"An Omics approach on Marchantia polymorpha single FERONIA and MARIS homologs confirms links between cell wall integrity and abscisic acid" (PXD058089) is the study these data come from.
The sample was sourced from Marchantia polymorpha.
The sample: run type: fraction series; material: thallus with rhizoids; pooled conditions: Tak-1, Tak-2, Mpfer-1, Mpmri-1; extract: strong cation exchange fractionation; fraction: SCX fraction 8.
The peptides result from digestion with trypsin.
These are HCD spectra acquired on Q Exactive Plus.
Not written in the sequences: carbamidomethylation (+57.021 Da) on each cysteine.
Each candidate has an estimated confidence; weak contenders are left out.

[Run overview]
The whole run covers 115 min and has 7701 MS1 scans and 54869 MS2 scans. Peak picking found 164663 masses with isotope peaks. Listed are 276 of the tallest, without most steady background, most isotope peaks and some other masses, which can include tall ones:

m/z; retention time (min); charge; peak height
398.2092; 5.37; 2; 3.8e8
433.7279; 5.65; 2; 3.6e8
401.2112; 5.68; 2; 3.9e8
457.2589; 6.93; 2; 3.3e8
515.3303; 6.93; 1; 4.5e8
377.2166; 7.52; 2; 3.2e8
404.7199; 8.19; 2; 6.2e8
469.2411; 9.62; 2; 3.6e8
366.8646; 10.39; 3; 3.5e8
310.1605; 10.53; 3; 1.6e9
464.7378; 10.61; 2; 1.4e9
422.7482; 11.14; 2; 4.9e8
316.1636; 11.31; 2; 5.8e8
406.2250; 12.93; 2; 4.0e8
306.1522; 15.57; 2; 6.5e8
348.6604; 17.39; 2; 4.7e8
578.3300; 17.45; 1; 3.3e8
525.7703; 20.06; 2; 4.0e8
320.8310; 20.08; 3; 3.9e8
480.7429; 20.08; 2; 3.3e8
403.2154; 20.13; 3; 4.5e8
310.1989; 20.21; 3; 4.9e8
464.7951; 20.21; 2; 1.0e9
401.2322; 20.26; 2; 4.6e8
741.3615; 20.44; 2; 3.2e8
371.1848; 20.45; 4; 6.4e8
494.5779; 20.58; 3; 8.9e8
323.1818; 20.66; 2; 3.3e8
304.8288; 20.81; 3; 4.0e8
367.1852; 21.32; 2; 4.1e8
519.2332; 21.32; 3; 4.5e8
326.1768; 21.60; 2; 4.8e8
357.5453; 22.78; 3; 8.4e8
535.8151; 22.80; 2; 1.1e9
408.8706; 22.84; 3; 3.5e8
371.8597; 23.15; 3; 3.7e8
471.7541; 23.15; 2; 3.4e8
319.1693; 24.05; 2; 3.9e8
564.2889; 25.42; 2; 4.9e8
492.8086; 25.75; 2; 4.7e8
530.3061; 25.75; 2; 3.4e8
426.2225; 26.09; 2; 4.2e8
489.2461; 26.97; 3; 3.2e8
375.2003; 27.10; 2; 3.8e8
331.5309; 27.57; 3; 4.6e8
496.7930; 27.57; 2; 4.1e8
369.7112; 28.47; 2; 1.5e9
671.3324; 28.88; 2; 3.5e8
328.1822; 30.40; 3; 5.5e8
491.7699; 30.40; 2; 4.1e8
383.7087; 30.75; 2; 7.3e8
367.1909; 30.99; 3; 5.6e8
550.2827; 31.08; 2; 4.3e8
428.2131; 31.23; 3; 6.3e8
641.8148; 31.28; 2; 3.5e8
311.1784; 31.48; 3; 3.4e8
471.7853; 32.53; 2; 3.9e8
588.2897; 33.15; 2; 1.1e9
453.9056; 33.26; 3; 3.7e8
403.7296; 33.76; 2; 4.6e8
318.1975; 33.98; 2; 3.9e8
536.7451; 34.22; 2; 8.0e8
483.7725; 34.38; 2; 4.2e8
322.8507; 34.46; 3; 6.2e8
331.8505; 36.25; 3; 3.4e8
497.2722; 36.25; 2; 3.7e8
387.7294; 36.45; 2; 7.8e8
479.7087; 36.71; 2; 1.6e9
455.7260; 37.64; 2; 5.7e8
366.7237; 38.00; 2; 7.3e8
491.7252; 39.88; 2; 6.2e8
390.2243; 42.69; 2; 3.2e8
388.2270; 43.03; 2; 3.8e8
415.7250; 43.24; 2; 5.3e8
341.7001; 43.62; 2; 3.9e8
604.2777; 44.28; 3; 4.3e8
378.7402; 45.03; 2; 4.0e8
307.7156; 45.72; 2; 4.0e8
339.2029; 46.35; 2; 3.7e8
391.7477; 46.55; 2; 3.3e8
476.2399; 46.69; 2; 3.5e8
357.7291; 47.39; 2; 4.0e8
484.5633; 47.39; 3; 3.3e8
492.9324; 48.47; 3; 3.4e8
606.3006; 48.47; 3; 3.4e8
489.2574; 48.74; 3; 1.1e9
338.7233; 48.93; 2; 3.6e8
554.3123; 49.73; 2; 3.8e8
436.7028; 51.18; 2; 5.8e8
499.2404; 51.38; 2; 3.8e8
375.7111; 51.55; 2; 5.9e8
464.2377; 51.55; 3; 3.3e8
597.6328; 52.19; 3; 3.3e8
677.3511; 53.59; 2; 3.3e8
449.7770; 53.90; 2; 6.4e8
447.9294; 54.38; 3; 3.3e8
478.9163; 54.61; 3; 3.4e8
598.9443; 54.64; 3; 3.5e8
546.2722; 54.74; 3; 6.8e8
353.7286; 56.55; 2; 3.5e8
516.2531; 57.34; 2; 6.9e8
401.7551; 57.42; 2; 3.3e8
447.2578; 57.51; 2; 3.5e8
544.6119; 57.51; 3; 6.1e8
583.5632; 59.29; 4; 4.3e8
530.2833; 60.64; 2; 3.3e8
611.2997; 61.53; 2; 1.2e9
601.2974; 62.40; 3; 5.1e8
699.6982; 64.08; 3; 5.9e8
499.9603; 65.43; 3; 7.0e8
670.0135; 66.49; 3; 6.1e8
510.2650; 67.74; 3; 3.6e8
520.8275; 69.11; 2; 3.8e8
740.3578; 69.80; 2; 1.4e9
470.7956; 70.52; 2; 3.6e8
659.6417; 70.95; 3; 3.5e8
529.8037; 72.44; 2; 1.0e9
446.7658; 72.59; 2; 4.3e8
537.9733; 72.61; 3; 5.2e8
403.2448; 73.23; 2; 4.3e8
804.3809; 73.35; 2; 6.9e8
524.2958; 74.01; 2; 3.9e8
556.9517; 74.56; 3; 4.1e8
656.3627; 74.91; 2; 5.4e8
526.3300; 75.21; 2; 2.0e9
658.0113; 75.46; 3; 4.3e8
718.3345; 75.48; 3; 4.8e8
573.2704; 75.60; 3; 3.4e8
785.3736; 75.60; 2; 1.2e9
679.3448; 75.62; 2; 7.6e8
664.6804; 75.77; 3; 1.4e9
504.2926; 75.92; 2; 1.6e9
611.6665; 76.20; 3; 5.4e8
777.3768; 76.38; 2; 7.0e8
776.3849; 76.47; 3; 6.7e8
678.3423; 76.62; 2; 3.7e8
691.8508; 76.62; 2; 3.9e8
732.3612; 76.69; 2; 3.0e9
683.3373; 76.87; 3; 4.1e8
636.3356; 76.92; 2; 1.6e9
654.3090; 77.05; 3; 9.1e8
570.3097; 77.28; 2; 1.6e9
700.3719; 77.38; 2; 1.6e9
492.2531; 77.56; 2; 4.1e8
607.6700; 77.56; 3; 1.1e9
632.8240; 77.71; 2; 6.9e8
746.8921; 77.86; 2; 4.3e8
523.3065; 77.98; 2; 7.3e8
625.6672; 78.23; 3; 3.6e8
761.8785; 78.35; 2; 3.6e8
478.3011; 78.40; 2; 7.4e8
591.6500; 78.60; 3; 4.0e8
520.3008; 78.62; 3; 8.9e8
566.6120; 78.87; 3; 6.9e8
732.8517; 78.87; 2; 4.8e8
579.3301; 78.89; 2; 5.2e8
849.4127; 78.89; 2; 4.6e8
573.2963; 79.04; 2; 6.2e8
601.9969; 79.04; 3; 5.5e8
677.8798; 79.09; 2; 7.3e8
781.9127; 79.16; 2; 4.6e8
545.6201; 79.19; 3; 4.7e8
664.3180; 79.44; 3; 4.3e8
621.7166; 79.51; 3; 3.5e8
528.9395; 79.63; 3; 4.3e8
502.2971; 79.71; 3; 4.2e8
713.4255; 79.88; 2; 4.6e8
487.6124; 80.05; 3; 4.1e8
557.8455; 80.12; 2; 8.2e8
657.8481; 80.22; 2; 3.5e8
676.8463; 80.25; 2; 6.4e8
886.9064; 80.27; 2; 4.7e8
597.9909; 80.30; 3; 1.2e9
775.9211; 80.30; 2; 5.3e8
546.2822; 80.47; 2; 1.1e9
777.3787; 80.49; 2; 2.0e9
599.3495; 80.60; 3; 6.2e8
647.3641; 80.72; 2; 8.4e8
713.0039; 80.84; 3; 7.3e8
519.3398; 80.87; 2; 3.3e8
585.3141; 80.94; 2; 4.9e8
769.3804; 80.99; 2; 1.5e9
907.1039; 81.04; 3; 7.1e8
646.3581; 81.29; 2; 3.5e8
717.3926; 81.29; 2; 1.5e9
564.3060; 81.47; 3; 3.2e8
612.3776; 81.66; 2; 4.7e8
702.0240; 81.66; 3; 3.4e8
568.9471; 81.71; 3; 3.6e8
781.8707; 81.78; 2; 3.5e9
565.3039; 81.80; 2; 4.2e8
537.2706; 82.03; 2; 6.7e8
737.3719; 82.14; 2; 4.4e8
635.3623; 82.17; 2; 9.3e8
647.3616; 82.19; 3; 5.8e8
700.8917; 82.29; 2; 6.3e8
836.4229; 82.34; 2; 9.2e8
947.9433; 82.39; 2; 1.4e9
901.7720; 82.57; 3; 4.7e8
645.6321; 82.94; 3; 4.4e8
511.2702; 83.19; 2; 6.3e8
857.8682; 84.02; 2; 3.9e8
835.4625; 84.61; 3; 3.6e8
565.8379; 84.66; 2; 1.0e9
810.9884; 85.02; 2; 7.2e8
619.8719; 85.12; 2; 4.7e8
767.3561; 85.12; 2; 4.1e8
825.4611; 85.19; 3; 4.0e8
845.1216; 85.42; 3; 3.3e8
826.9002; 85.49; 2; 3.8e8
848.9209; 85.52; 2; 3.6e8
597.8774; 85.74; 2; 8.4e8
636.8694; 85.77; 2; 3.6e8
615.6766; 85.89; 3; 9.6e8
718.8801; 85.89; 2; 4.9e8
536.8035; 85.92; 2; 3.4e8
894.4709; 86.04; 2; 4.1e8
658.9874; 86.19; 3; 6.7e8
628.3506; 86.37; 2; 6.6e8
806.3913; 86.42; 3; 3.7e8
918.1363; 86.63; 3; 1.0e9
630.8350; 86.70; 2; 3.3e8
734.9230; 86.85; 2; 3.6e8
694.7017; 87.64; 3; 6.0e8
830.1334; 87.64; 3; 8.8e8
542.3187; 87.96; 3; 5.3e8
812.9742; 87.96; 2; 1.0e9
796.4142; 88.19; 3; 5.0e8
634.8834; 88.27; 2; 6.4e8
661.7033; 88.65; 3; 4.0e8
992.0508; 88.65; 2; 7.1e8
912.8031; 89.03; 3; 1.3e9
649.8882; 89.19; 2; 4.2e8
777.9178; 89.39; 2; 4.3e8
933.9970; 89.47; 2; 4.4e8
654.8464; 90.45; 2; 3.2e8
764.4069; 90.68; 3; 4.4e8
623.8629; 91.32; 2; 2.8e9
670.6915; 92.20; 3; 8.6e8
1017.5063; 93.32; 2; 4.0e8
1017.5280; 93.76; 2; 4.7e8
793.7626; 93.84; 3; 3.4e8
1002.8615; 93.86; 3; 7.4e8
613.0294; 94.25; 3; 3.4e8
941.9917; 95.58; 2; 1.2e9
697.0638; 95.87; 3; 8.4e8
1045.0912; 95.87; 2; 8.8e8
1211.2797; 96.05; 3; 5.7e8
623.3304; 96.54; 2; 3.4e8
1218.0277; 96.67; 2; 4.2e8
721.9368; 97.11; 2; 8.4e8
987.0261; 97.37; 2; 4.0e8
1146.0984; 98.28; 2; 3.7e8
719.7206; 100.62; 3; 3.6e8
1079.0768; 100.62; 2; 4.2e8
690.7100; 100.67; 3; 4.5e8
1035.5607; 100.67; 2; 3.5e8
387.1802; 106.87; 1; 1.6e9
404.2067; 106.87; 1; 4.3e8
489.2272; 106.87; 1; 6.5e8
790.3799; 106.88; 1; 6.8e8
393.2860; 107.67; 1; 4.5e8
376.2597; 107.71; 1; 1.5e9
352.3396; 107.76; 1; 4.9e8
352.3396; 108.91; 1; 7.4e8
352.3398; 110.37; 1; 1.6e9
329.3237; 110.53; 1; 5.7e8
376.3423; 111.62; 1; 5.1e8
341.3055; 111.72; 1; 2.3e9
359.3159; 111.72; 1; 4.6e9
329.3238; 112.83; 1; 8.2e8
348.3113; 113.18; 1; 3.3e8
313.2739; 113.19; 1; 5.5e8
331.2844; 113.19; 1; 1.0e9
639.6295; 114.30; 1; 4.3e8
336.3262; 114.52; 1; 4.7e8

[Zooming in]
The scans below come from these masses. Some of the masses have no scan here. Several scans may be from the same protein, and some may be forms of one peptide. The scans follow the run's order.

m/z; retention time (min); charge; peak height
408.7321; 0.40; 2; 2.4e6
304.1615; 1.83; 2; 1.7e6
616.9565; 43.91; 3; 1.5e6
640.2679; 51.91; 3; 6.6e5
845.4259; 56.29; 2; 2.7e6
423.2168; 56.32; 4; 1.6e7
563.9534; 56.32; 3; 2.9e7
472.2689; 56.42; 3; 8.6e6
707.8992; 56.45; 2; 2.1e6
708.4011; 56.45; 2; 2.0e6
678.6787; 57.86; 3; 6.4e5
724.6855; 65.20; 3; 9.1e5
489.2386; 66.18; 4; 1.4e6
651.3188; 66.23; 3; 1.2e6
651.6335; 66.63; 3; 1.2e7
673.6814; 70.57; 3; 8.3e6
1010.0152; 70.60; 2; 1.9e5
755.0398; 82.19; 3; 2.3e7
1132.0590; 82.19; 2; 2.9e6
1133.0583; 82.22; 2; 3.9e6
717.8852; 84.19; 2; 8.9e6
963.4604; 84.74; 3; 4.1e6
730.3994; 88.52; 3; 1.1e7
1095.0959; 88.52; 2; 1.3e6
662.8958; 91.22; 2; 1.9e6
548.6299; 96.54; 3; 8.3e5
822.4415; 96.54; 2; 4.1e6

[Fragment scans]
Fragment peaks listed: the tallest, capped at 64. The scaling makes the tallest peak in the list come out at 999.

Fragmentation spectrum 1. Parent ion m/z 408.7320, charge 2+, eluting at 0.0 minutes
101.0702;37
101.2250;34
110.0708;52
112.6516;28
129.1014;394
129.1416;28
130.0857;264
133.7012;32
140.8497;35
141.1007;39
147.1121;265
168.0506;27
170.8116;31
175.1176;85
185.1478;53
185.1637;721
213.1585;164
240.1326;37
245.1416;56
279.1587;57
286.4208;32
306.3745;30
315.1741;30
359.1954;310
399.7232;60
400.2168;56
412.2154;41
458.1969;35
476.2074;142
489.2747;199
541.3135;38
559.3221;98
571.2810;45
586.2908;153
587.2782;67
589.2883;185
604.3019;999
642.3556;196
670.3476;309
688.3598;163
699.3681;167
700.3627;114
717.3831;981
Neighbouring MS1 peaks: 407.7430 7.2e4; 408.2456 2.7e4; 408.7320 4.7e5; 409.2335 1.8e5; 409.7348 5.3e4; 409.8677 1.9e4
Candidates: {"VLDRGEK": "95%"}
Source protein: Uncharacterized protein (AXG93_1504s1120, A0A176VPR8)
Fragment ions: 129.1014 y1-H2O, 130.0857 y1-NH3, 147.1121 y1, 185.1637 a2, 213.1585 b2, 245.1416 y4(2+), 359.1954 y6(2+), 399.7232 precursor-H2O(2+), 400.2168 precursor-NH3(2+), 458.1969 internal-DRGE, 489.2747 y4, 586.2908 y5-H2O, 587.2782 y5-NH3, 604.3019 y5, 642.3556 a6, 670.3476 b6, 699.3681 y6-H2O, 700.3627 y6-NH3, 717.3831 y6

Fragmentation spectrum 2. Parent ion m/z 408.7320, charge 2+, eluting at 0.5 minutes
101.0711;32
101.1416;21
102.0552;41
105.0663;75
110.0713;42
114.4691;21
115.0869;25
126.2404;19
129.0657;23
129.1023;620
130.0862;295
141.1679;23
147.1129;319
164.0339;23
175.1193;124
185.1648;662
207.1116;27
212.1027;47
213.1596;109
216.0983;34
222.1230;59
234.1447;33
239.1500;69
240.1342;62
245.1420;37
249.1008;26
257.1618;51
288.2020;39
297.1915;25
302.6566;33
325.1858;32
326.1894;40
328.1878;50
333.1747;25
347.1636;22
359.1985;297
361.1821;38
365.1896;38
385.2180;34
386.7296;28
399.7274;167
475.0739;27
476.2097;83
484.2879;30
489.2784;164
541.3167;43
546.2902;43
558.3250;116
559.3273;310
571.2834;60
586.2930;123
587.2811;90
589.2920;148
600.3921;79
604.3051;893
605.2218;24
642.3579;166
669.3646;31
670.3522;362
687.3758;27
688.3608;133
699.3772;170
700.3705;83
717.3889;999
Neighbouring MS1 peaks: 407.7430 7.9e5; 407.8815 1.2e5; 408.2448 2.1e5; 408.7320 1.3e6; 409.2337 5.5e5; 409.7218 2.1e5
Same precursor as scan 1. Shared peaks include that scan's b2, b6, y1, y4, y4(2+), y5, y6 and y6(2+).
Candidates: {"VLDRGEK": "99%"}
Source protein: Uncharacterized protein (AXG93_1504s1120, A0A176VPR8)
Fragment ions: 102.0552 Imm-E, 129.1023 y1-H2O, 130.0862 y1-NH3, 147.1129 y1, 185.1648 a2, 213.1596 b2, 245.1420 y4(2+), 302.6566 y5(2+), 328.1878 b3, 333.1747 y3, 359.1985 y6(2+), 385.2180 internal-LDR, 399.7274 precursor-H2O(2+), 484.2879 b4, 489.2784 y4, 586.2930 y5-H2O, 587.2811 y5-NH3, 604.3051 y5, 642.3579 a6, 670.3522 b6, 699.3772 y6-H2O, 717.3889 y6

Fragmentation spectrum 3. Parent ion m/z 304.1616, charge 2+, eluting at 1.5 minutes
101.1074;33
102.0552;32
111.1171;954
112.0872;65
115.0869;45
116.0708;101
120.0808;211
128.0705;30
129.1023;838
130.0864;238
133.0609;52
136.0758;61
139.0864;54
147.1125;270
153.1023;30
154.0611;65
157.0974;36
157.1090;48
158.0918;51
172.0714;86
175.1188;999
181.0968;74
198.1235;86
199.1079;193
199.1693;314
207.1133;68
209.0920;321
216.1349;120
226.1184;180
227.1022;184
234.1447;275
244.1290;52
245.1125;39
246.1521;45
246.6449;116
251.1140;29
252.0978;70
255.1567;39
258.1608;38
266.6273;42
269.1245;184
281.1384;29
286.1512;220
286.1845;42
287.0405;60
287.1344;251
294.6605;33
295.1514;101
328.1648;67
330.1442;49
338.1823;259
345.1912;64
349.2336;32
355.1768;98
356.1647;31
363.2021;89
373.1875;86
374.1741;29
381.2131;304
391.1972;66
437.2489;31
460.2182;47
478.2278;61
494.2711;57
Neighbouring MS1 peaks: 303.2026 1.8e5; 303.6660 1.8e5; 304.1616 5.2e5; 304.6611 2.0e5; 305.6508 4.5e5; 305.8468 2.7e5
Candidates: unassigned

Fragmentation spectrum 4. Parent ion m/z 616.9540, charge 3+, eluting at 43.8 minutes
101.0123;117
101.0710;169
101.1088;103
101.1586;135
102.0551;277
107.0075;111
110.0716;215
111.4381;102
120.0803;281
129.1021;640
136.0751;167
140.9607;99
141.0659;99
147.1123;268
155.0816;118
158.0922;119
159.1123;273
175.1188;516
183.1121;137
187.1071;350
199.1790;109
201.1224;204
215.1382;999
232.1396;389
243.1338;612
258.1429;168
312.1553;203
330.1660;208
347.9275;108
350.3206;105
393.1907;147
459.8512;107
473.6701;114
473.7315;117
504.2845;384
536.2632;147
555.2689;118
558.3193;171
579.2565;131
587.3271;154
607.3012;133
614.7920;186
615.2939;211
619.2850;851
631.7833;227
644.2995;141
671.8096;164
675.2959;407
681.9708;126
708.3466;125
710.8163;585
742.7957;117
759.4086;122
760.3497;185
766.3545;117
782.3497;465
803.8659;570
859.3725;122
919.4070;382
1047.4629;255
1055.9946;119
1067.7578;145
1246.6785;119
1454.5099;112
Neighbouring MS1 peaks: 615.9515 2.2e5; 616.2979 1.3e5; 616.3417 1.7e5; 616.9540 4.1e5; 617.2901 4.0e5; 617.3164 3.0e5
Candidates: {"LESVASSQQHYPESMR": "99%"}
Source protein: V-ATPase proteolipid subunit C-like domain-containing protein (AXG93_4620s1400, A0A176VZH7)
Fragment ions: 101.0710 Imm-Q, 102.0551 Imm-E, 110.0716 Imm-H, 136.0751 Imm-Y, 158.0922 y1-NH3, 159.1123 internal-SV-CO, 175.1188 y1, 187.1071 internal-SV, 215.1382 a2, 243.1338 b2, 258.1429 internal-SVA, 312.1553 b3-H2O, 330.1660 b3, 393.1907 y3, 579.2565 y9-H2O(2+), 619.2850 y5, 631.7833 y10(2+), 675.2959 y11(2+), 710.8163 y12(2+), 760.3497 y13(2+), 782.3497 y6, 803.8659 y14(2+), 919.4070 y7, 1047.4629 y8

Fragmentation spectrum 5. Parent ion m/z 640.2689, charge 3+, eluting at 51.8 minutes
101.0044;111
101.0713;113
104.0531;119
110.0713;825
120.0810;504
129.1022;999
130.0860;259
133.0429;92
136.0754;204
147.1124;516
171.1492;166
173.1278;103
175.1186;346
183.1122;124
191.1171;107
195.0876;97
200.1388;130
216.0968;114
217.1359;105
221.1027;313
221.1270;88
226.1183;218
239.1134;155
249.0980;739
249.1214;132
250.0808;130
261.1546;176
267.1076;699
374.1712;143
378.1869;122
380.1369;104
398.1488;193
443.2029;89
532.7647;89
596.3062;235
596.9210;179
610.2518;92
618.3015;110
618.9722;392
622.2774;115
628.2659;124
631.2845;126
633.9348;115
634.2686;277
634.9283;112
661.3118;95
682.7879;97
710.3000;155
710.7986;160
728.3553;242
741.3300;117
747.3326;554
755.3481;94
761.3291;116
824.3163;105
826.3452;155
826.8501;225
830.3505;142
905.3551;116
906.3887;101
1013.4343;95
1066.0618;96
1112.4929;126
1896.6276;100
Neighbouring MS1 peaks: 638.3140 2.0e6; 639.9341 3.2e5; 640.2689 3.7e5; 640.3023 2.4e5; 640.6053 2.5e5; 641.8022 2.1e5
Candidates: {"EHMTFCVEHPEEMNK with an M+1 precursor": "99%"}
Source protein: Uncharacterized protein (AXG93_1504s1120, A0A176VPR8)
Fragment ions: 104.0531 Imm-M, 110.0713 Imm-H, 120.0810 Imm-F, 129.1022 y1-H2O, 130.0860 y1-NH3, 133.0429 Imm-C(cam), 147.1124 y1, 221.1270 internal-TF-CO, 239.1134 a2, 249.0980 b2-H2O, 249.1214 internal-TF, 261.1546 y2, 267.1076 b2, 374.1712 y6(2+), 380.1369 b3-H2O, 398.1488 b3, 596.9210 y14(3+), 633.9348 precursor-H2O(3+), 634.2686 precursor-NH3(3+), 710.3000 y11(2+), 710.7986 y11(2+)+i, 747.3326 y6, 826.3452 y13(2+), 826.8501 y13(2+)+i, 905.3551 b7, 1013.4343 y8, 1112.4929 y9

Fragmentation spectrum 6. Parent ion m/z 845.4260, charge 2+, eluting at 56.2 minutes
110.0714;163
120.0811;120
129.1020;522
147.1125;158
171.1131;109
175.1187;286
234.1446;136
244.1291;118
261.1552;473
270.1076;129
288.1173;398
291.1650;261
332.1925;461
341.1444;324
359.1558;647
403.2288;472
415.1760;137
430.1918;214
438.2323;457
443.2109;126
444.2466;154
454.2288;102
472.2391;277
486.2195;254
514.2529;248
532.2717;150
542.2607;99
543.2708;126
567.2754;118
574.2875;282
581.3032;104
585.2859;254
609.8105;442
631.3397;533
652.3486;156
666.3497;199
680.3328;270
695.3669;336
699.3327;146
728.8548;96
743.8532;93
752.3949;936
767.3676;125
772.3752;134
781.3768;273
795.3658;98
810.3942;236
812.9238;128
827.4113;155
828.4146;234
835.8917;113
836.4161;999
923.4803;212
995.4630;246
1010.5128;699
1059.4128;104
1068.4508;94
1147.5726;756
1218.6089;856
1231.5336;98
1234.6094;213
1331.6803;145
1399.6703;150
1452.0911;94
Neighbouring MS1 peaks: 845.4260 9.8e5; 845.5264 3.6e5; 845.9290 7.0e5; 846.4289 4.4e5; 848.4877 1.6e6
Candidates: {"ADTAIAHSLDKEFGSK": "99%"}
Source protein: a variant or close relative of Uncharacterized protein (AXG93_1504s1120, A0A176VPR8)
Fragment ions: 110.0714 Imm-H, 120.0811 Imm-F, 129.1020 y1-H2O, 147.1125 y1, 234.1446 y2, 244.1291 internal-DK, 270.1076 b3-H2O, 288.1173 b3, 291.1650 y3, 341.1444 b4-H2O, 359.1558 b4, 438.2323 y4, 444.2466 a5, 454.2288 b5-H2O, 472.2391 b5, 543.2708 b6, 567.2754 y5, 574.2875 y10(2+), 609.8105 y11(2+), 666.3497 y12(2+), 680.3328 b7, 695.3669 y6, 728.8548 b14(2+), 752.3949 y14(2+), 767.3676 b8, 772.3752 b15(2+), 810.3942 y7, 836.4161 precursor-H2O(2+), 923.4803 y8, 995.4630 b10, 1010.5128 y9, 1147.5726 y10, 1218.6089 y11, 1234.6094 b12-H2O, 1331.6803 y12, 1399.6703 b13

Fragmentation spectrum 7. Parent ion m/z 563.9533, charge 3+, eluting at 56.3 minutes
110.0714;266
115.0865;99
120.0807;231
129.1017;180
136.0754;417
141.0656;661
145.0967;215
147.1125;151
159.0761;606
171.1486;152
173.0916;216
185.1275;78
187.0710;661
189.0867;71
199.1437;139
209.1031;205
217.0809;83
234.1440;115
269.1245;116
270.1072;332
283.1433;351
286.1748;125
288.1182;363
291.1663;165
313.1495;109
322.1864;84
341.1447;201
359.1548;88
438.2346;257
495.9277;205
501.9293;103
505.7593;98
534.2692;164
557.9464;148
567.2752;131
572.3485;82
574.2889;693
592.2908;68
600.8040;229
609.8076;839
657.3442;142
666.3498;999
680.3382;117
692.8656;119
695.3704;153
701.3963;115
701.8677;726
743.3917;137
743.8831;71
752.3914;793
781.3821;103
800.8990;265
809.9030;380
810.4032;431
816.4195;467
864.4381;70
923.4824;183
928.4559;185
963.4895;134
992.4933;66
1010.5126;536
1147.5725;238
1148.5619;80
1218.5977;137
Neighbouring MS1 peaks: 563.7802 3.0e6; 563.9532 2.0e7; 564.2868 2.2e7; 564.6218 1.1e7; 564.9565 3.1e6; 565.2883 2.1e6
Same neutral mass as scan 6, at another charge and at about the same time. Shared peaks include scan 6's y8, y9, y10, y10(2+), y11, y11(2+), y12(2+) and y14(2+).
Candidates: {"ADTAIAHSLDKEFGSK": "99%"}
Source protein: a variant or close relative of Uncharacterized protein (AXG93_1504s1120, A0A176VPR8)
Fragment ions: 110.0714 Imm-H, 120.0807 Imm-F, 129.1017 y1-H2O, 145.0967 internal-TA-CO, 147.1125 y1, 159.0761 a2, 173.0916 internal-TA, 185.1275 internal-AI, 187.0710 b2, 189.0867 internal-DT-CO, 209.1031 internal-AH, 217.0809 internal-DT, 234.1440 y2, 270.1072 b3-H2O, 286.1748 internal-TAI, 288.1182 b3, 291.1663 y3, 322.1864 internal-IAH, 341.1447 b4-H2O, 359.1548 b4, 438.2346 y4, 501.9293 y14(3+), 505.7593 y9(2+), 557.9464 precursor-H2O(3+), 567.2752 y5, 574.2889 y10(2+), 600.8040 y11-H2O(2+), 609.8076 y11(2+), 657.3442 y12-H2O(2+), 666.3498 y12(2+), 680.3382 b7, 692.8656 y13-H2O(2+), 695.3704 y6, 701.8677 y13(2+), 743.3917 y14-H2O(2+), 743.8831 y14-NH3(2+), 752.3914 y14(2+), 800.8990 y15-H2O(2+), 809.9030 y15(2+), 810.4032 y7, 923.4824 y8, 992.4933 y9-H2O, 1010.5126 y9, 1147.5725 y10, 1218.5977 y11

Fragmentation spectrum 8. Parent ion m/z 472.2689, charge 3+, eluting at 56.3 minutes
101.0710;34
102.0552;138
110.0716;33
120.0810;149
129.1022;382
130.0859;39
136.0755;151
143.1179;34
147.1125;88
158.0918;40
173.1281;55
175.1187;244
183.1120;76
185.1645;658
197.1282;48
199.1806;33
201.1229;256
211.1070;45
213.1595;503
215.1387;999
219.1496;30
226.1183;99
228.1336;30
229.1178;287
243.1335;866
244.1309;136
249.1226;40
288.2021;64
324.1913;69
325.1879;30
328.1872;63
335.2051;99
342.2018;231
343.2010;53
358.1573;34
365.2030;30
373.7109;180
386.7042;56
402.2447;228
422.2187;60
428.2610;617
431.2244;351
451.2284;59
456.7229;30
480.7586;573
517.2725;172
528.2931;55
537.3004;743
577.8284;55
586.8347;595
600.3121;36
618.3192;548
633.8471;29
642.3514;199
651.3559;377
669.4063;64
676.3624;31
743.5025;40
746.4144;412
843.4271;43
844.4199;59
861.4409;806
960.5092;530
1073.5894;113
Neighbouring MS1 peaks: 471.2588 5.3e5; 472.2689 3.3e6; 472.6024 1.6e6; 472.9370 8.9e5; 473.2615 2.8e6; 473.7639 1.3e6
Candidates: {"IEVLVDKTDNLR": "99%"}
Source protein: Uncharacterized protein (AXG93_1504s1120, A0A176VPR8)
Fragment ions: 102.0552 Imm-E, 158.0918 y1-NH3, 175.1187 y1, 185.1645 internal-VL-CO, 201.1229 internal-EV-CO, 211.1070 internal-EV-H2O, 213.1595 internal-VL, 215.1387 a2, 228.1336 internal-NL, 229.1178 internal-EV, 243.1335 b2, 244.1309 internal-DK, 288.2021 y2, 324.1913 b3-H2O, 328.1872 internal-LVD, 342.2018 b3, 373.7109 y6(2+), 402.2447 y3, 422.2187 y7-H2O(2+), 431.2244 y7(2+), 480.7586 y8(2+), 517.2725 y4, 528.2931 y9-H2O(2+), 537.3004 y9(2+), 577.8284 y10-H2O(2+), 586.8347 y10(2+), 600.3121 y5-H2O, 618.3192 y5, 642.3514 y11-H2O(2+), 651.3559 y11(2+), 746.4144 y6, 843.4271 y7-H2O, 844.4199 y7-NH3, 861.4409 y7, 960.5092 y8, 1073.5894 y9

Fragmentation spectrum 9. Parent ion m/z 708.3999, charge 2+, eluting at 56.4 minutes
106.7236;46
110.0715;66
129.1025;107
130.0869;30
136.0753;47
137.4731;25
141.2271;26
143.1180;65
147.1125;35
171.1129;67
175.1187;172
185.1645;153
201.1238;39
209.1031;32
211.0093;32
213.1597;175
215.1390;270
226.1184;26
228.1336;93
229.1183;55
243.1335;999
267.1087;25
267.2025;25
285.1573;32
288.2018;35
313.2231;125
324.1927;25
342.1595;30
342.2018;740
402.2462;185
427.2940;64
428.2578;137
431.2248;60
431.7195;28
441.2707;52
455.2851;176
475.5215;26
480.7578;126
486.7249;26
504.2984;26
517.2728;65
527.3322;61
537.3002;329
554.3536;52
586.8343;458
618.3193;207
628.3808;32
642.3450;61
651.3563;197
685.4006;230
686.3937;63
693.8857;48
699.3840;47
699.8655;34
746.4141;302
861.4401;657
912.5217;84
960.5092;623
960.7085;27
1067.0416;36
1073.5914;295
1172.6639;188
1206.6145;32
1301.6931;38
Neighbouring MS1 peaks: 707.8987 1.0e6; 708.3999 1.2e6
Candidates: {"IEVLVDKTDNLR with an M+1 precursor": "99%"}
Source protein: Uncharacterized protein (AXG93_1504s1120, A0A176VPR8)
Fragment ions: 175.1187 y1, 185.1645 internal-VL-CO, 201.1238 internal-EV-CO, 213.1597 internal-VL, 215.1390 a2, 228.1336 internal-NL, 229.1183 internal-EV, 243.1335 b2, 288.2018 y2, 324.1927 b3-H2O, 342.2018 b3, 402.2462 y3, 427.2940 a4, 431.2248 y7(2+), 441.2707 internal-EVLV, 455.2851 b4, 480.7578 y8(2+), 517.2728 y4, 537.3002 y9(2+), 554.3536 b5, 586.8343 y10(2+), 618.3193 y5, 642.3450 y11-H2O(2+), 651.3563 y11(2+), 699.3840 precursor-NH3(2+), 746.4141 y6, 861.4401 y7, 960.5092 y8, 1073.5914 y9, 1172.6639 y10, 1301.6931 y11

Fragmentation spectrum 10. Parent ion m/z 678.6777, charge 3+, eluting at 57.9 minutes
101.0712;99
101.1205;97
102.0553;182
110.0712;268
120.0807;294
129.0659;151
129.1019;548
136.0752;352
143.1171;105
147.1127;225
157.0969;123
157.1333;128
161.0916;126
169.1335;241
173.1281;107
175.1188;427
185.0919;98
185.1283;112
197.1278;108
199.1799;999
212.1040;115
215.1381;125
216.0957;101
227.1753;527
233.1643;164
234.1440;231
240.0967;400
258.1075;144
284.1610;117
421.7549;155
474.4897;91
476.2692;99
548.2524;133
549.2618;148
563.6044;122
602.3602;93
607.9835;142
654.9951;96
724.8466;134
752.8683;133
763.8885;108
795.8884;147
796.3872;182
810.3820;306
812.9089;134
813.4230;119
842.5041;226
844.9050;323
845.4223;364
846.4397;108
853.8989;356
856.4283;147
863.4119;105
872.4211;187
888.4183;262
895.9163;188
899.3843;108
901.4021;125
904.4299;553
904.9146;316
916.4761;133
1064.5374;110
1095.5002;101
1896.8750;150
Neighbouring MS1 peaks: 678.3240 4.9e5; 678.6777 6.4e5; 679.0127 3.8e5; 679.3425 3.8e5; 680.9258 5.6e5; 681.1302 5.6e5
Candidates: {"LLTSGNGTGM(ox)EDIRPLESK": "90%"}
Source protein: ZF-HD dimerization-type domain-containing protein (AXG93_669s1030, A0A176WCI8)
Fragment ions: 102.0553 Imm-E, 129.1019 y1-H2O, 147.1127 y1, 199.1799 a2, 216.0957 internal-GTG, 227.1753 b2, 234.1440 y2, 421.7549 y7(2+), 476.2692 y4, 724.8466 y13(2+), 810.3820 y15(2+), 842.5041 y7, 844.9050 y16-H2O(2+), 853.8989 y16(2+), 872.4211 y17-CH4SO(2+), 895.9163 y17-NH3(2+), 904.4299 y17(2+)

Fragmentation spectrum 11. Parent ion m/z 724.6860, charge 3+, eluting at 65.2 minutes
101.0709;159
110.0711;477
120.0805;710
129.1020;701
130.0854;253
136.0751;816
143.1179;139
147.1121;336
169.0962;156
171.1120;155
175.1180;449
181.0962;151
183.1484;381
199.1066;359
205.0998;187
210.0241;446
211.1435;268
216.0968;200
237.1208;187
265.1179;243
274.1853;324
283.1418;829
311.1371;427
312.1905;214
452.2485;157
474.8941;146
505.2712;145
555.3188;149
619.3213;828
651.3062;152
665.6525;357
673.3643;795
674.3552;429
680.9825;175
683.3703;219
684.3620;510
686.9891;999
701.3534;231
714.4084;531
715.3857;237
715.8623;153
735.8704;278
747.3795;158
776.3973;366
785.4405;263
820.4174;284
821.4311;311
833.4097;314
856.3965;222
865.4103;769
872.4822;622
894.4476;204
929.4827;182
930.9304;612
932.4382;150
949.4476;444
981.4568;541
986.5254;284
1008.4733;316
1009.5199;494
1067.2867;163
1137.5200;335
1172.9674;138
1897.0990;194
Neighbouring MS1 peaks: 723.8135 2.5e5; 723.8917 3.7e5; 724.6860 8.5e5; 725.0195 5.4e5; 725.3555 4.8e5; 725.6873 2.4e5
Candidates: {"LPTMGSDM(ox)QSVHSAPTIEVR": "99%"}
Source protein: Histone deacetylation protein Rxt3 (AXG93_2817s1250, A0A176W2R6)
Fragment ions: 101.0709 Imm-Q, 110.0711 Imm-H, 175.1180 y1, 183.1484 a2, 211.1435 b2, 274.1853 y2, 312.1905 b3, 505.2712 y9(2+), 686.9891 y19(3+), 714.4084 y6, 735.8704 y13(2+), 785.4405 y7, 833.4097 y16-CH4SO(2+), 856.3965 y16-H2O(2+), 865.4103 y16(2+), 872.4822 y8, 930.9304 y17(2+), 949.4476 y18-CH4SO(2+), 981.4568 y18(2+)

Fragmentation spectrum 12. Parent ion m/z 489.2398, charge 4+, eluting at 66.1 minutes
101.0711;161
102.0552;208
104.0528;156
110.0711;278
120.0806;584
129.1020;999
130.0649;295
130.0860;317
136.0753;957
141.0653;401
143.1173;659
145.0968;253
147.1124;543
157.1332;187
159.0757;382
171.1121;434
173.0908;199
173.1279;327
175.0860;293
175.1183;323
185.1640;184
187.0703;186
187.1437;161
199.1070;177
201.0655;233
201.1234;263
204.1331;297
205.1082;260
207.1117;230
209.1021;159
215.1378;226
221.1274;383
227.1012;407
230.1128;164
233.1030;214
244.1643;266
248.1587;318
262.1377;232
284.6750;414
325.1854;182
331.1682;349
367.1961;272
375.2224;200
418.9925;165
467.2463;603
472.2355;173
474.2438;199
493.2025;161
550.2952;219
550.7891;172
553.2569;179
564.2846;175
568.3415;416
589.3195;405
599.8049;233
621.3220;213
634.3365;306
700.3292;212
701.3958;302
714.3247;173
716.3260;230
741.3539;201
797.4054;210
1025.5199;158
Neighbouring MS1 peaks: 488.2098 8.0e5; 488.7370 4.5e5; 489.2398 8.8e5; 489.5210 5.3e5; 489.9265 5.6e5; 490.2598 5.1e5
Candidates: {"ADTAIAHSLDKEFGYEGK with an M+2 precursor": "85%"}
Source protein: Uncharacterized protein (AXG93_1504s1120, A0A176VPR8)
Fragment ions: 102.0552 Imm-E, 110.0711 Imm-H, 120.0806 Imm-F, 129.1020 y1-H2O, 130.0860 y1-NH3, 136.0753 Imm-Y, 147.1124 y1, 159.0757 a2, 187.0703 b2, 204.1331 y2, 472.2355 b5, 553.2569 y5, 700.3292 y6, 797.4054 y14(2+)

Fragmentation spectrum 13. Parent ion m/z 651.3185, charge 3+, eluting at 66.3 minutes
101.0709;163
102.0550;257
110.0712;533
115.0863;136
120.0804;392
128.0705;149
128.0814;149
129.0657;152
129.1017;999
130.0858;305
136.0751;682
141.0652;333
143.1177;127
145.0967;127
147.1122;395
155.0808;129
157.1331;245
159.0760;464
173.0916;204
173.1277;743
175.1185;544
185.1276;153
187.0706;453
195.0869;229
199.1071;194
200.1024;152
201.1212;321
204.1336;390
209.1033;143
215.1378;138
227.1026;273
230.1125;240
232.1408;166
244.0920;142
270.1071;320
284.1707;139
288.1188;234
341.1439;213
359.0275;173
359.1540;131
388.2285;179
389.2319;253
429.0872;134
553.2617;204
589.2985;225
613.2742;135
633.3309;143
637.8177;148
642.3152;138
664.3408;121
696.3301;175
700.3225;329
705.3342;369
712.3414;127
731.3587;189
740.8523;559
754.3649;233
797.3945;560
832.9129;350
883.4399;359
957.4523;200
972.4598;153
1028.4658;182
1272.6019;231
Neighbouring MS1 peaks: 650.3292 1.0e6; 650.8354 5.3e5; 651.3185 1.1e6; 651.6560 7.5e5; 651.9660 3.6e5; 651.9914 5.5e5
Candidates: {"ADTAIAHSLDKEFGYEGK": "99%"}
Source protein: Uncharacterized protein (AXG93_1504s1120, A0A176VPR8)
Fragment ions: 102.0550 Imm-E, 110.0712 Imm-H, 120.0804 Imm-F, 129.1017 y1-H2O, 130.0858 y1-NH3, 136.0751 Imm-Y, 145.0967 internal-TA-CO, 147.1122 y1, 155.0808 internal-TA-H2O, 157.1331 internal-AI-CO, 159.0760 a2, 173.0916 internal-TA, 173.1277 internal-SL-CO, 185.1276 internal-AI, 187.0706 b2, 201.1212 internal-SL, 204.1336 y2, 209.1033 internal-AH, 270.1071 b3-H2O, 288.1188 b3, 341.1439 b4-H2O, 359.1540 b4, 553.2617 y5, 696.3301 y12-H2O(2+), 700.3225 y6, 705.3342 y12(2+), 740.8523 y13(2+), 797.3945 y14(2+), 832.9129 y15(2+), 883.4399 y16(2+), 957.4523 y8, 1272.6019 y11

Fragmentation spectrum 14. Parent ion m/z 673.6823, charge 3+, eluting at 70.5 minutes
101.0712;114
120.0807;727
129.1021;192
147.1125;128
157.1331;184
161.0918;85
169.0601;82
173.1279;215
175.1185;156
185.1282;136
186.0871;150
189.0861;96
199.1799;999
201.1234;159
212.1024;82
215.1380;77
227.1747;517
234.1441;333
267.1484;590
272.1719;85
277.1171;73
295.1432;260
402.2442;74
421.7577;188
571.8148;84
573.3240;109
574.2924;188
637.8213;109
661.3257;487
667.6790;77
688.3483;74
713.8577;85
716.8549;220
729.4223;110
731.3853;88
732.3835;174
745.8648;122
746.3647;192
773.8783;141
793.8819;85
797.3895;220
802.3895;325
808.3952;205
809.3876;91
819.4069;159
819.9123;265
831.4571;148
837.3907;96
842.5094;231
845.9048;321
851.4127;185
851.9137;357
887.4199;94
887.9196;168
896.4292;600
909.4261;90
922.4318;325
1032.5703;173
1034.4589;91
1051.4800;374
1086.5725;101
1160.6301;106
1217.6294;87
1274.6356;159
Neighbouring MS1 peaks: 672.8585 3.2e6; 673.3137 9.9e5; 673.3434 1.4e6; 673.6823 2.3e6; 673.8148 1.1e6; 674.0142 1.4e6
Candidates: {"LLTSGNGTGMEDIRPLESK with an M+1 precursor": "99%"}
Source protein: ZF-HD dimerization-type domain-containing protein (AXG93_669s1030, A0A176WCI8)
Fragment ions: 129.1021 y1-H2O, 147.1125 y1, 161.0918 internal-TS-CO, 189.0861 internal-TS, 199.1799 a2, 215.1380 internal-LT, 227.1747 b2, 234.1441 y2, 421.7577 y7(2+), 573.3240 y5, 637.8213 y11(2+), 688.3483 y12(2+), 716.8549 y13(2+), 729.4223 y6, 773.8783 y14(2+), 793.8819 y15-NH3(2+), 802.3895 y15(2+), 819.9123 b16-NH3(2+), 837.3907 y16-NH3(2+), 842.5094 y7, 845.9048 y16(2+), 887.4199 y17-H2O(2+), 887.9196 y17-NH3(2+), 896.4292 y17(2+), 1086.5725 y9, 1217.6294 y10, 1274.6356 y11

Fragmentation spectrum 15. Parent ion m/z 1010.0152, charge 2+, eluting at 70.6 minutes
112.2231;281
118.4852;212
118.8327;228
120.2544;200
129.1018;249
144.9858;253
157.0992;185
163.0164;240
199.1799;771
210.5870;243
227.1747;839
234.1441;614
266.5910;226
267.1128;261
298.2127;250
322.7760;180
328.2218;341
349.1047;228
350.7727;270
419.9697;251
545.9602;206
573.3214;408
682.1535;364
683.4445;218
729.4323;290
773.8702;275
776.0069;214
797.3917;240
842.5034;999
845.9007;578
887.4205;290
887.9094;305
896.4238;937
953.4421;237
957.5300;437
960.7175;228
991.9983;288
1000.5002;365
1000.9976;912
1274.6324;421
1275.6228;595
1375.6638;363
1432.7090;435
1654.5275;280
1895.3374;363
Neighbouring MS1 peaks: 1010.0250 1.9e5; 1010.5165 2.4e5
Candidates: {"LLTSGNGTGMEDIRPLESK with an M+1 precursor": "99%"}
Source protein: ZF-HD dimerization-type domain-containing protein (AXG93_669s1030, A0A176WCI8)
Fragment ions: 129.1018 y1-H2O, 199.1799 a2, 227.1747 b2, 234.1441 y2, 328.2218 b3, 573.3214 y5, 729.4323 y6, 773.8702 y14(2+), 842.5034 y7, 845.9007 y16(2+), 887.4205 y17-H2O(2+), 887.9094 y17-NH3(2+), 896.4238 y17(2+), 957.5300 y8, 1000.5002 precursor-H2O(2+), 1000.9976 precursor-NH3(2+), 1274.6324 y11, 1375.6638 y12, 1432.7090 y13

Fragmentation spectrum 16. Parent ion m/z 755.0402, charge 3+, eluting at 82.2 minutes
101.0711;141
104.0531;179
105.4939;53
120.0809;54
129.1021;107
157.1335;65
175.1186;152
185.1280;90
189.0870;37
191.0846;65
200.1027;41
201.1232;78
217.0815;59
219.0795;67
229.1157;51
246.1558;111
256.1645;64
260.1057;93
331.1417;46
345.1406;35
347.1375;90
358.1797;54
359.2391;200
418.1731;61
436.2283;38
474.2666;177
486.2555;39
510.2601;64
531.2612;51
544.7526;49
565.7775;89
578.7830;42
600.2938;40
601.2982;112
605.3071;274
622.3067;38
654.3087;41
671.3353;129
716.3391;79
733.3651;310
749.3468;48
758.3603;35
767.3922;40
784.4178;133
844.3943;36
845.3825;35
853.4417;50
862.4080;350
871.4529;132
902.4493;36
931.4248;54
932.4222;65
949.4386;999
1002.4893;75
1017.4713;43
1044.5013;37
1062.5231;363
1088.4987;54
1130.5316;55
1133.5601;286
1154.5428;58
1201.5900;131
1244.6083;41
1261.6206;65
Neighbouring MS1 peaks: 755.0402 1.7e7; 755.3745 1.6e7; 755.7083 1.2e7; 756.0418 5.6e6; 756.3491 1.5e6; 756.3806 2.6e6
Candidates: {"IDKENALSMQALSEQMDLAR": "99%"}
Source protein: Uncharacterized protein (AXG93_3384s1090, A0A176WH58)
Fragment ions: 101.0711 Imm-Q, 104.0531 Imm-M, 157.1335 internal-AL-CO, 175.1186 y1, 185.1280 internal-AL, 189.0870 internal-SE-CO, 191.0846 internal-SM-CO, 200.1027 internal-QA, 201.1232 a2, 217.0815 internal-SE, 219.0795 internal-SM, 229.1157 b2, 246.1558 y2, 260.1057 internal-MQ, 331.1417 internal-MQA, 345.1406 internal-SEQ, 347.1375 internal-SMQ, 358.1797 y6-H2O(2+), 359.2391 y3, 418.1731 internal-SMQA, 436.2283 b8(2+), 474.2666 y4, 486.2555 b4, 565.7775 b10(2+), 600.2938 b5, 601.2982 b11(2+), 605.3071 y5, 622.3067 y11-H2O(2+), 654.3087 b6-NH3, 671.3353 b6, 716.3391 y6-NH3, 733.3651 y6, 767.3922 b7-NH3, 784.4178 b7, 844.3943 y7-H2O, 845.3825 y7-NH3, 853.4417 b8-H2O, 862.4080 y7, 871.4529 b8, 931.4248 y8-H2O, 949.4386 y8, 1002.4893 b9, 1062.5231 y9, 1133.5601 y10, 1201.5900 b11, 1261.6206 y11

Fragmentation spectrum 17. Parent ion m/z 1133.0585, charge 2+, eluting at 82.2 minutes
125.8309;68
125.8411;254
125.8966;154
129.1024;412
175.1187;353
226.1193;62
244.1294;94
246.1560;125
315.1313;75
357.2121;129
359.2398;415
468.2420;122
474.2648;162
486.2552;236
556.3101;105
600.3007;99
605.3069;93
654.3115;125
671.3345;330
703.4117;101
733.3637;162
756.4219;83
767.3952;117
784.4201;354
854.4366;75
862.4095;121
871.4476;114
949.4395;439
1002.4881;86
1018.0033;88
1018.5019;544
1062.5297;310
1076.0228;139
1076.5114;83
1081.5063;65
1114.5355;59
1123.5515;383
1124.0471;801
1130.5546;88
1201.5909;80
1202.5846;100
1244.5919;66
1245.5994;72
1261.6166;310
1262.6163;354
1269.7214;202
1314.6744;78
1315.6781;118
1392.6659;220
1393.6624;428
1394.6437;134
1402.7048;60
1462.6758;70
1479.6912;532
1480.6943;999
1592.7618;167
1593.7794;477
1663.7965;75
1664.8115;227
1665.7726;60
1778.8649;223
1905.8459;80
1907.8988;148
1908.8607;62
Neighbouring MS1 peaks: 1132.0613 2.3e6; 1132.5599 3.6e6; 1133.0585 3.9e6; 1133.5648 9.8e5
Candidates: {"IDKENALSMQALSEQMDLAR with an M+2 precursor": "99%"}
Source protein: Uncharacterized protein (AXG93_3384s1090, A0A176WH58)
Fragment ions: 175.1187 y1, 244.1294 internal-DK, 246.1560 y2, 315.1313 internal-ENA, 357.2121 b3, 359.2398 y3, 468.2420 b4-H2O, 474.2648 y4, 486.2552 b4, 600.3007 b5, 605.3069 y5, 654.3115 b6-NH3, 671.3345 b6, 733.3637 y6, 756.4219 a7, 767.3952 b7-NH3, 784.4201 b7, 854.4366 b8-NH3, 862.4095 y7, 871.4476 b8, 949.4395 y8, 1002.4881 b9, 1018.0033 y18(2+), 1018.5019 y18(2+)+i, 1062.5297 y9, 1123.5515 precursor-NH3(2+), 1124.0471 precursor-NH3(2+)+i, 1130.5546 b10, 1201.5909 b11, 1202.5846 b11+i, 1244.5919 y11-NH3, 1245.5994 y11-NH3+i, 1261.6166 y11, 1262.6163 y11+i, 1314.6744 b12, 1315.6781 b12+i, 1392.6659 y12, 1393.6624 y12+i, 1462.6758 y13-NH3, 1479.6912 y13, 1480.6943 y13+i, 1592.7618 y14, 1663.7965 y15, 1664.8115 y15+i

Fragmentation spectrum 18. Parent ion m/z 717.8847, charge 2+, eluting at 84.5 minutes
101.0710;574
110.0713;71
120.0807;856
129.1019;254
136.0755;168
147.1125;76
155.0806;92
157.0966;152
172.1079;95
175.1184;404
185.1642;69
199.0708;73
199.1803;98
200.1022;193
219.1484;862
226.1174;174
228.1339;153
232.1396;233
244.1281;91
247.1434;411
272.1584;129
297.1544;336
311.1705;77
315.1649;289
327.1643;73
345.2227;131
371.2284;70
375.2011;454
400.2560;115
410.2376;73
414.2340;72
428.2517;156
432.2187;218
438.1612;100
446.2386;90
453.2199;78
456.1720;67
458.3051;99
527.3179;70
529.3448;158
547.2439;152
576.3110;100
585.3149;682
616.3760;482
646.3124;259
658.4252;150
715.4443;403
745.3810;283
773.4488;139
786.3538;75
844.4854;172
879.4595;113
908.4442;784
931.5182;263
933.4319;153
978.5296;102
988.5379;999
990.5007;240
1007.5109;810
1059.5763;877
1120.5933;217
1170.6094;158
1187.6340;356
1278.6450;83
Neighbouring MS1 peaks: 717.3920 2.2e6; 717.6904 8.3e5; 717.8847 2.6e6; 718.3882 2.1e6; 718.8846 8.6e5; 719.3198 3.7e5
Candidates: {"GVSAIVYVVDAADR": "99%"}
Source protein: Uncharacterized protein (AXG93_3384s1090, A0A176WH58)
Fragment ions: 129.1019 a2, 136.0755 Imm-Y, 157.0966 b2, 175.1184 y1, 226.1174 b3-H2O, 244.1281 b3, 272.1584 internal-SAI, 297.1544 b4-H2O, 315.1649 b4, 371.2284 internal-VSAI, 400.2560 a5, 410.2376 b5-H2O, 428.2517 b5, 432.2187 y4, 527.3179 b6, 547.2439 y5, 646.3124 y6, 745.3810 y7, 908.4442 y8, 1007.5109 y9, 1120.5933 y10

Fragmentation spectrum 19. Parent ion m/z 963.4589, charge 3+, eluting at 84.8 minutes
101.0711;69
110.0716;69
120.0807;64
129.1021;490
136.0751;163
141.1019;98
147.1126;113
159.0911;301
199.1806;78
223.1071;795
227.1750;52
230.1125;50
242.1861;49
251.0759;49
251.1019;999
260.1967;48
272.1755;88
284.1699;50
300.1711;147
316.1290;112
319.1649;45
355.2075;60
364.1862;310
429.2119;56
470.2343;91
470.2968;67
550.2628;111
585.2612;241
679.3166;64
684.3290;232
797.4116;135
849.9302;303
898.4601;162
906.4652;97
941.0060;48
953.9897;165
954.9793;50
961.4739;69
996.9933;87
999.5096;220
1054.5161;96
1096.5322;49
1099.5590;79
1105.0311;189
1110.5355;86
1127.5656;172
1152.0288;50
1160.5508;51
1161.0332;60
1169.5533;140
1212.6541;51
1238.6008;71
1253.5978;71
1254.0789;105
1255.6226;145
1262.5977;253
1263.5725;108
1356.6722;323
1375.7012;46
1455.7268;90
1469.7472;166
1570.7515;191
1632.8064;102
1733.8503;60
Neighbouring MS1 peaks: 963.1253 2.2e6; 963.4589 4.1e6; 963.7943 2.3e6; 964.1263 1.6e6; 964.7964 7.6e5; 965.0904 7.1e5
Candidates: unknown

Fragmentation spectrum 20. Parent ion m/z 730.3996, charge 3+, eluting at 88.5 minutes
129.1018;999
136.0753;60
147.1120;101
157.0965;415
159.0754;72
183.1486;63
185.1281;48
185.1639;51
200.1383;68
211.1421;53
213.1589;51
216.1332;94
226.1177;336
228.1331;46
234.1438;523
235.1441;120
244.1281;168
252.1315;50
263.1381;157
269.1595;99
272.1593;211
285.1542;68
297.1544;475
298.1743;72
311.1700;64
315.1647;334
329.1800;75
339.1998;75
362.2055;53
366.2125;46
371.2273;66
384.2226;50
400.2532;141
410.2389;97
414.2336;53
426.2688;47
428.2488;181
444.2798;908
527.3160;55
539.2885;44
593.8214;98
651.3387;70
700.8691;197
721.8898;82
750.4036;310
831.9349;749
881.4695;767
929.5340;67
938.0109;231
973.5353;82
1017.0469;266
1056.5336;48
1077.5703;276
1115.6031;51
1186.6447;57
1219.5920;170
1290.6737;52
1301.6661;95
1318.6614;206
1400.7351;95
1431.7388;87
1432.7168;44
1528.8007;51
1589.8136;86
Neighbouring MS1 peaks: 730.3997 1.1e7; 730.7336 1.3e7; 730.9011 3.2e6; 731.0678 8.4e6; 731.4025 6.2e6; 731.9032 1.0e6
Against scan 18, the neutral mass is about 754.42 Da heavier. Shared peaks include scan 18's b2, b3, b4, b5 and b6. Shifted by that mass: that scan's y1 to 929.5340 (y8 here), y4 to 1186.6447 (y11 here), y5 to 1301.6661 (y12 here), y6 to 1400.7351 (y13 here).
Candidates: {"GVSAIVYVVDAADRDTIPISK": "99%"}
Source protein: Uncharacterized protein (AXG93_3384s1090, A0A176WH58)
Fragment ions: 129.1018 a2, 136.0753 Imm-Y, 147.1120 y1, 157.0965 b2, 159.0754 internal-SA, 183.1486 internal-IP-CO, 185.1281 internal-AI, 185.1639 internal-IV-CO, 211.1421 internal-IP, 213.1589 internal-IV, 216.1332 a3, 226.1177 b3-H2O, 234.1438 y2, 235.1441 internal-VY-CO, 244.1281 b3, 263.1381 internal-VY, 272.1593 internal-SAI, 297.1544 b4-H2O, 298.1743 internal-PIS, 315.1647 b4, 362.2055 internal-VYV, 371.2273 internal-VSAI, 400.2532 a5, 410.2389 b5-H2O, 426.2688 y4-H2O, 428.2488 b5, 444.2798 y4, 527.3160 b6, 593.8214 y11(2+), 651.3387 y12(2+), 700.8691 y13(2+), 750.4036 y14(2+), 831.9349 y15(2+), 881.4695 y16(2+), 929.5340 y8, 938.0109 y17(2+), 973.5353 y18(2+), 1017.0469 y19(2+), 1115.6031 y10, 1186.6447 y11, 1301.6661 y12, 1400.7351 y13

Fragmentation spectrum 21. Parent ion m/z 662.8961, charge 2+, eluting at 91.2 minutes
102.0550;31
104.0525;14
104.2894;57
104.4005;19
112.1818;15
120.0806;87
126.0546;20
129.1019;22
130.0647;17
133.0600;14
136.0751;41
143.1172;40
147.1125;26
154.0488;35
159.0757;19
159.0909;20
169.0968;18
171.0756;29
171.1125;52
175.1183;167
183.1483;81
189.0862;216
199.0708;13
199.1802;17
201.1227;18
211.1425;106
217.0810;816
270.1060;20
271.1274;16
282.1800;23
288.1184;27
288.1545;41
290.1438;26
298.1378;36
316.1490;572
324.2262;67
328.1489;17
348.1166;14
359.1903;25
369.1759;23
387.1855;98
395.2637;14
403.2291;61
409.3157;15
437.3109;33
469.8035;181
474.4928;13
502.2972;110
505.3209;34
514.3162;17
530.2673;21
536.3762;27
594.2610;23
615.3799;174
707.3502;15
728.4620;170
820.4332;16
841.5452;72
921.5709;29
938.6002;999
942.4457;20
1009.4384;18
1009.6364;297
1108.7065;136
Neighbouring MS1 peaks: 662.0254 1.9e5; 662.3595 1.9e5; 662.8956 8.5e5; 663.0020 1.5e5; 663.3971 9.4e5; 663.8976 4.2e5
Candidates: {"SEVAPLLLVIDR": "99%"}
Source protein: Uncharacterized protein (Mp_5g03800, A0AAF6BEN3)
Fragment ions: 102.0550 Imm-E, 143.1172 internal-VA-CO, 169.0968 internal-AP, 171.1125 internal-VA, 175.1183 y1, 183.1483 internal-PL-CO, 189.0862 a2, 199.0708 b2-H2O, 211.1425 internal-PL, 217.0810 b2, 282.1800 internal-APL, 288.1545 a3, 290.1438 y2, 298.1378 b3-H2O, 316.1490 b3, 324.2262 internal-PLL, 359.1903 a4, 369.1759 b4-H2O, 387.1855 b4, 395.2637 internal-APLL, 403.2291 y3, 437.3109 internal-PLLL, 469.8035 y8(2+), 502.2972 y4, 505.3209 y9(2+), 536.3762 internal-PLLLV, 615.3799 y5, 728.4620 y6, 841.5452 y7, 921.5709 y8-NH3, 938.6002 y8, 1009.6364 y9, 1108.7065 y10

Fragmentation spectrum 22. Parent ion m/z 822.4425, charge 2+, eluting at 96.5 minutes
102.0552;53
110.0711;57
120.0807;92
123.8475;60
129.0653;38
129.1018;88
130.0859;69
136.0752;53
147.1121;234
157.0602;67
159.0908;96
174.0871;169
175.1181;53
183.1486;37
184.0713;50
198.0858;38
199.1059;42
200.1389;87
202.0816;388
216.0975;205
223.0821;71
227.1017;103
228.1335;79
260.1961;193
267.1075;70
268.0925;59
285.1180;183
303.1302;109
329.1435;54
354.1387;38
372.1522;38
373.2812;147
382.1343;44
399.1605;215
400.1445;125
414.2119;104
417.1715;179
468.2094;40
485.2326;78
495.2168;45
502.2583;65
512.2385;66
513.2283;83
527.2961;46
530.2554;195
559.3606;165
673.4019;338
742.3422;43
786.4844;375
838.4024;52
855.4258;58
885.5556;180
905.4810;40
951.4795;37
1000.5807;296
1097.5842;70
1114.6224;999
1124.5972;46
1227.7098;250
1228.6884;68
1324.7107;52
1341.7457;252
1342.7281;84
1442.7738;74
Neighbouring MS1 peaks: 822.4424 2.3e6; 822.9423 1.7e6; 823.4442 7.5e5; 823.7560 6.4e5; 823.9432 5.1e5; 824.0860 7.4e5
Candidates: {"NSTNINDVINWLIK": "99%"}
Source protein: Uncharacterized protein (AXG93_3384s1090, A0A176WH58)
Fragment ions: 129.1018 y1-H2O, 130.0859 y1-NH3, 147.1121 y1, 159.0908 Imm-W, 174.0871 a2, 184.0713 b2-H2O, 198.0858 internal-TN-H2O, 200.1389 internal-NI-CO, 202.0816 b2, 216.0975 internal-TN, 228.1335 internal-NI, 260.1961 y2, 285.1180 b3-H2O, 303.1302 b3, 329.1435 internal-NDV, 373.2812 y3, 399.1605 b4-H2O, 400.1445 b4-NH3, 414.2119 internal-INW, 417.1715 b4, 502.2583 a5, 513.2283 b5-NH3, 527.2961 internal-INWL, 530.2554 b5, 559.3606 y4, 673.4019 y5, 786.4844 y6, 885.5556 y7, 1000.5807 y8, 1114.6224 y9, 1227.7098 y10, 1324.7107 y11-NH3, 1341.7457 y11

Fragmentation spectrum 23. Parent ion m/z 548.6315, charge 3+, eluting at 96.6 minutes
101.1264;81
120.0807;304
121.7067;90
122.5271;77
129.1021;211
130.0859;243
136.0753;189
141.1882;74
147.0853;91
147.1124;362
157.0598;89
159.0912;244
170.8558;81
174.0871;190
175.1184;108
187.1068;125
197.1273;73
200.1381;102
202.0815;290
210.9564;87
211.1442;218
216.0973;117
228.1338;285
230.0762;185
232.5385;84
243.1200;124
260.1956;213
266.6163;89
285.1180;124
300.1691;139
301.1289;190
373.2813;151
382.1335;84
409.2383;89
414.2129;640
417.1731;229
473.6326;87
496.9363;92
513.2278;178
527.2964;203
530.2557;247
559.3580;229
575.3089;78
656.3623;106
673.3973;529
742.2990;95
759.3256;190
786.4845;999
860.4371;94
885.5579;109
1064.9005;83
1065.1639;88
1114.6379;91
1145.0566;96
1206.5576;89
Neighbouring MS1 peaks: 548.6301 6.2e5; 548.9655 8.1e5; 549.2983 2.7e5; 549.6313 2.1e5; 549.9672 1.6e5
The same neutral mass as scan 22, at another charge and at about the same time. The peaks in common include that scan's b5, y1, y2, y3, y4, y5, y6 and y7.
Candidates: {"NSTNINDVINWLIK": "99%"}
Source protein: Uncharacterized protein (AXG93_3384s1090, A0A176WH58)
Fragment ions: 129.1021 y1-H2O, 130.0859 y1-NH3, 147.1124 y1, 159.0912 Imm-W, 174.0871 a2, 200.1381 internal-NI-CO, 202.0815 b2, 216.0973 internal-TN, 228.1338 internal-NI, 230.0762 internal-ND, 260.1956 y2, 285.1180 b3-H2O, 300.1691 internal-WL, 301.1289 internal-NW, 373.2813 y3, 414.2129 internal-INW, 417.1731 b4, 513.2278 b5-NH3, 527.2964 internal-INWL, 530.2557 b5, 559.3580 y4, 673.3973 y5, 742.2990 b7-NH3, 759.3256 b7, 786.4845 y6, 885.5579 y7

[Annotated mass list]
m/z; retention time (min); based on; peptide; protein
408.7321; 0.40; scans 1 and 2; VLDRGEK; Uncharacterized protein (A0A176VPR8)
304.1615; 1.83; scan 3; no label; -
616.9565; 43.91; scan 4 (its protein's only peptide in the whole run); LESVASSQQHYPESMR; V-ATPase proteolipid subunit C-like domain-containing protein (A0A176VZH7) (rests on one peptide)
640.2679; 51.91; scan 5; EHMTFCVEHPEEMNK with an M+1 precursor; Uncharacterized protein (A0A176VPR8)
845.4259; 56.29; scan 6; ADTAIAHSLDKEFGSK; a variant or close relative of Uncharacterized protein (A0A176VPR8)
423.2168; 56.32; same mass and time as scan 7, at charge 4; ADTAIAHSLDKEFGSK; a variant or close relative of Uncharacterized protein (A0A176VPR8)
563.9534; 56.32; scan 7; ADTAIAHSLDKEFGSK; a variant or close relative of Uncharacterized protein (A0A176VPR8)
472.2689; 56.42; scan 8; IEVLVDKTDNLR; Uncharacterized protein (A0A176VPR8)
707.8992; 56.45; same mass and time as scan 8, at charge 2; IEVLVDKTDNLR; Uncharacterized protein (A0A176VPR8)
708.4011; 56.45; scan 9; IEVLVDKTDNLR with an M+1 precursor; Uncharacterized protein (A0A176VPR8)
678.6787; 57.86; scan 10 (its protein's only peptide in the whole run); LLTSGNGTGM(ox)EDIRPLESK; ZF-HD dimerization-type domain-containing protein (A0A176WCI8) (rests on one peptide)
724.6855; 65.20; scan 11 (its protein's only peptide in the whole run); LPTMGSDM(ox)QSVHSAPTIEVR; Histone deacetylation protein Rxt3 (A0A176W2R6) (rests on one peptide)
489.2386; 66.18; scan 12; ADTAIAHSLDKEFGYEGK with an M+2 precursor; Uncharacterized protein (A0A176VPR8)
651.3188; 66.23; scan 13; ADTAIAHSLDKEFGYEGK; Uncharacterized protein (A0A176VPR8)
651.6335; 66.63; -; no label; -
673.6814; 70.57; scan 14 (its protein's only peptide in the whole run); LLTSGNGTGMEDIRPLESK with an M+1 precursor; ZF-HD dimerization-type domain-containing protein (A0A176WCI8) (rests on one peptide)
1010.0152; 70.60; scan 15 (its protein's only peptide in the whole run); LLTSGNGTGMEDIRPLESK with an M+1 precursor; ZF-HD dimerization-type domain-containing protein (A0A176WCI8) (rests on one peptide)
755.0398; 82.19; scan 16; IDKENALSMQALSEQMDLAR; Uncharacterized protein (A0A176WH58)
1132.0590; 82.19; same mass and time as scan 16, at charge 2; IDKENALSMQALSEQMDLAR; Uncharacterized protein (A0A176WH58)
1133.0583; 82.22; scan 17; IDKENALSMQALSEQMDLAR with an M+2 precursor; Uncharacterized protein (A0A176WH58)
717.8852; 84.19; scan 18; GVSAIVYVVDAADR; Uncharacterized protein (A0A176WH58)
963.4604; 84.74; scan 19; no label; -
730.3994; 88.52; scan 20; GVSAIVYVVDAADRDTIPISK; Uncharacterized protein (A0A176WH58)
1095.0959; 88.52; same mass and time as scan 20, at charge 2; GVSAIVYVVDAADRDTIPISK; Uncharacterized protein (A0A176WH58)
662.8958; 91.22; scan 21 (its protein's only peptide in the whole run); SEVAPLLLVIDR; Uncharacterized protein (A0AAF6BEN3) (rests on one peptide)
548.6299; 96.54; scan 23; NSTNINDVINWLIK; Uncharacterized protein (A0A176WH58)
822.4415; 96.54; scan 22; NSTNINDVINWLIK; Uncharacterized protein (A0A176WH58)

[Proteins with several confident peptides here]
- Scans 1, 2, 5, 6, 7, 8, 9, 12 and 13: 5 peptides of Uncharacterized protein (AXG93_1504s1120, A0A176VPR8) or of its close relatives.
- Scans 16, 17, 18, 20, 22 and 23: 4 peptides of Uncharacterized protein (AXG93_3384s1090, A0A176WH58). These scans cover residues 134-154, 178-197 and 215-228 of its 234 residues.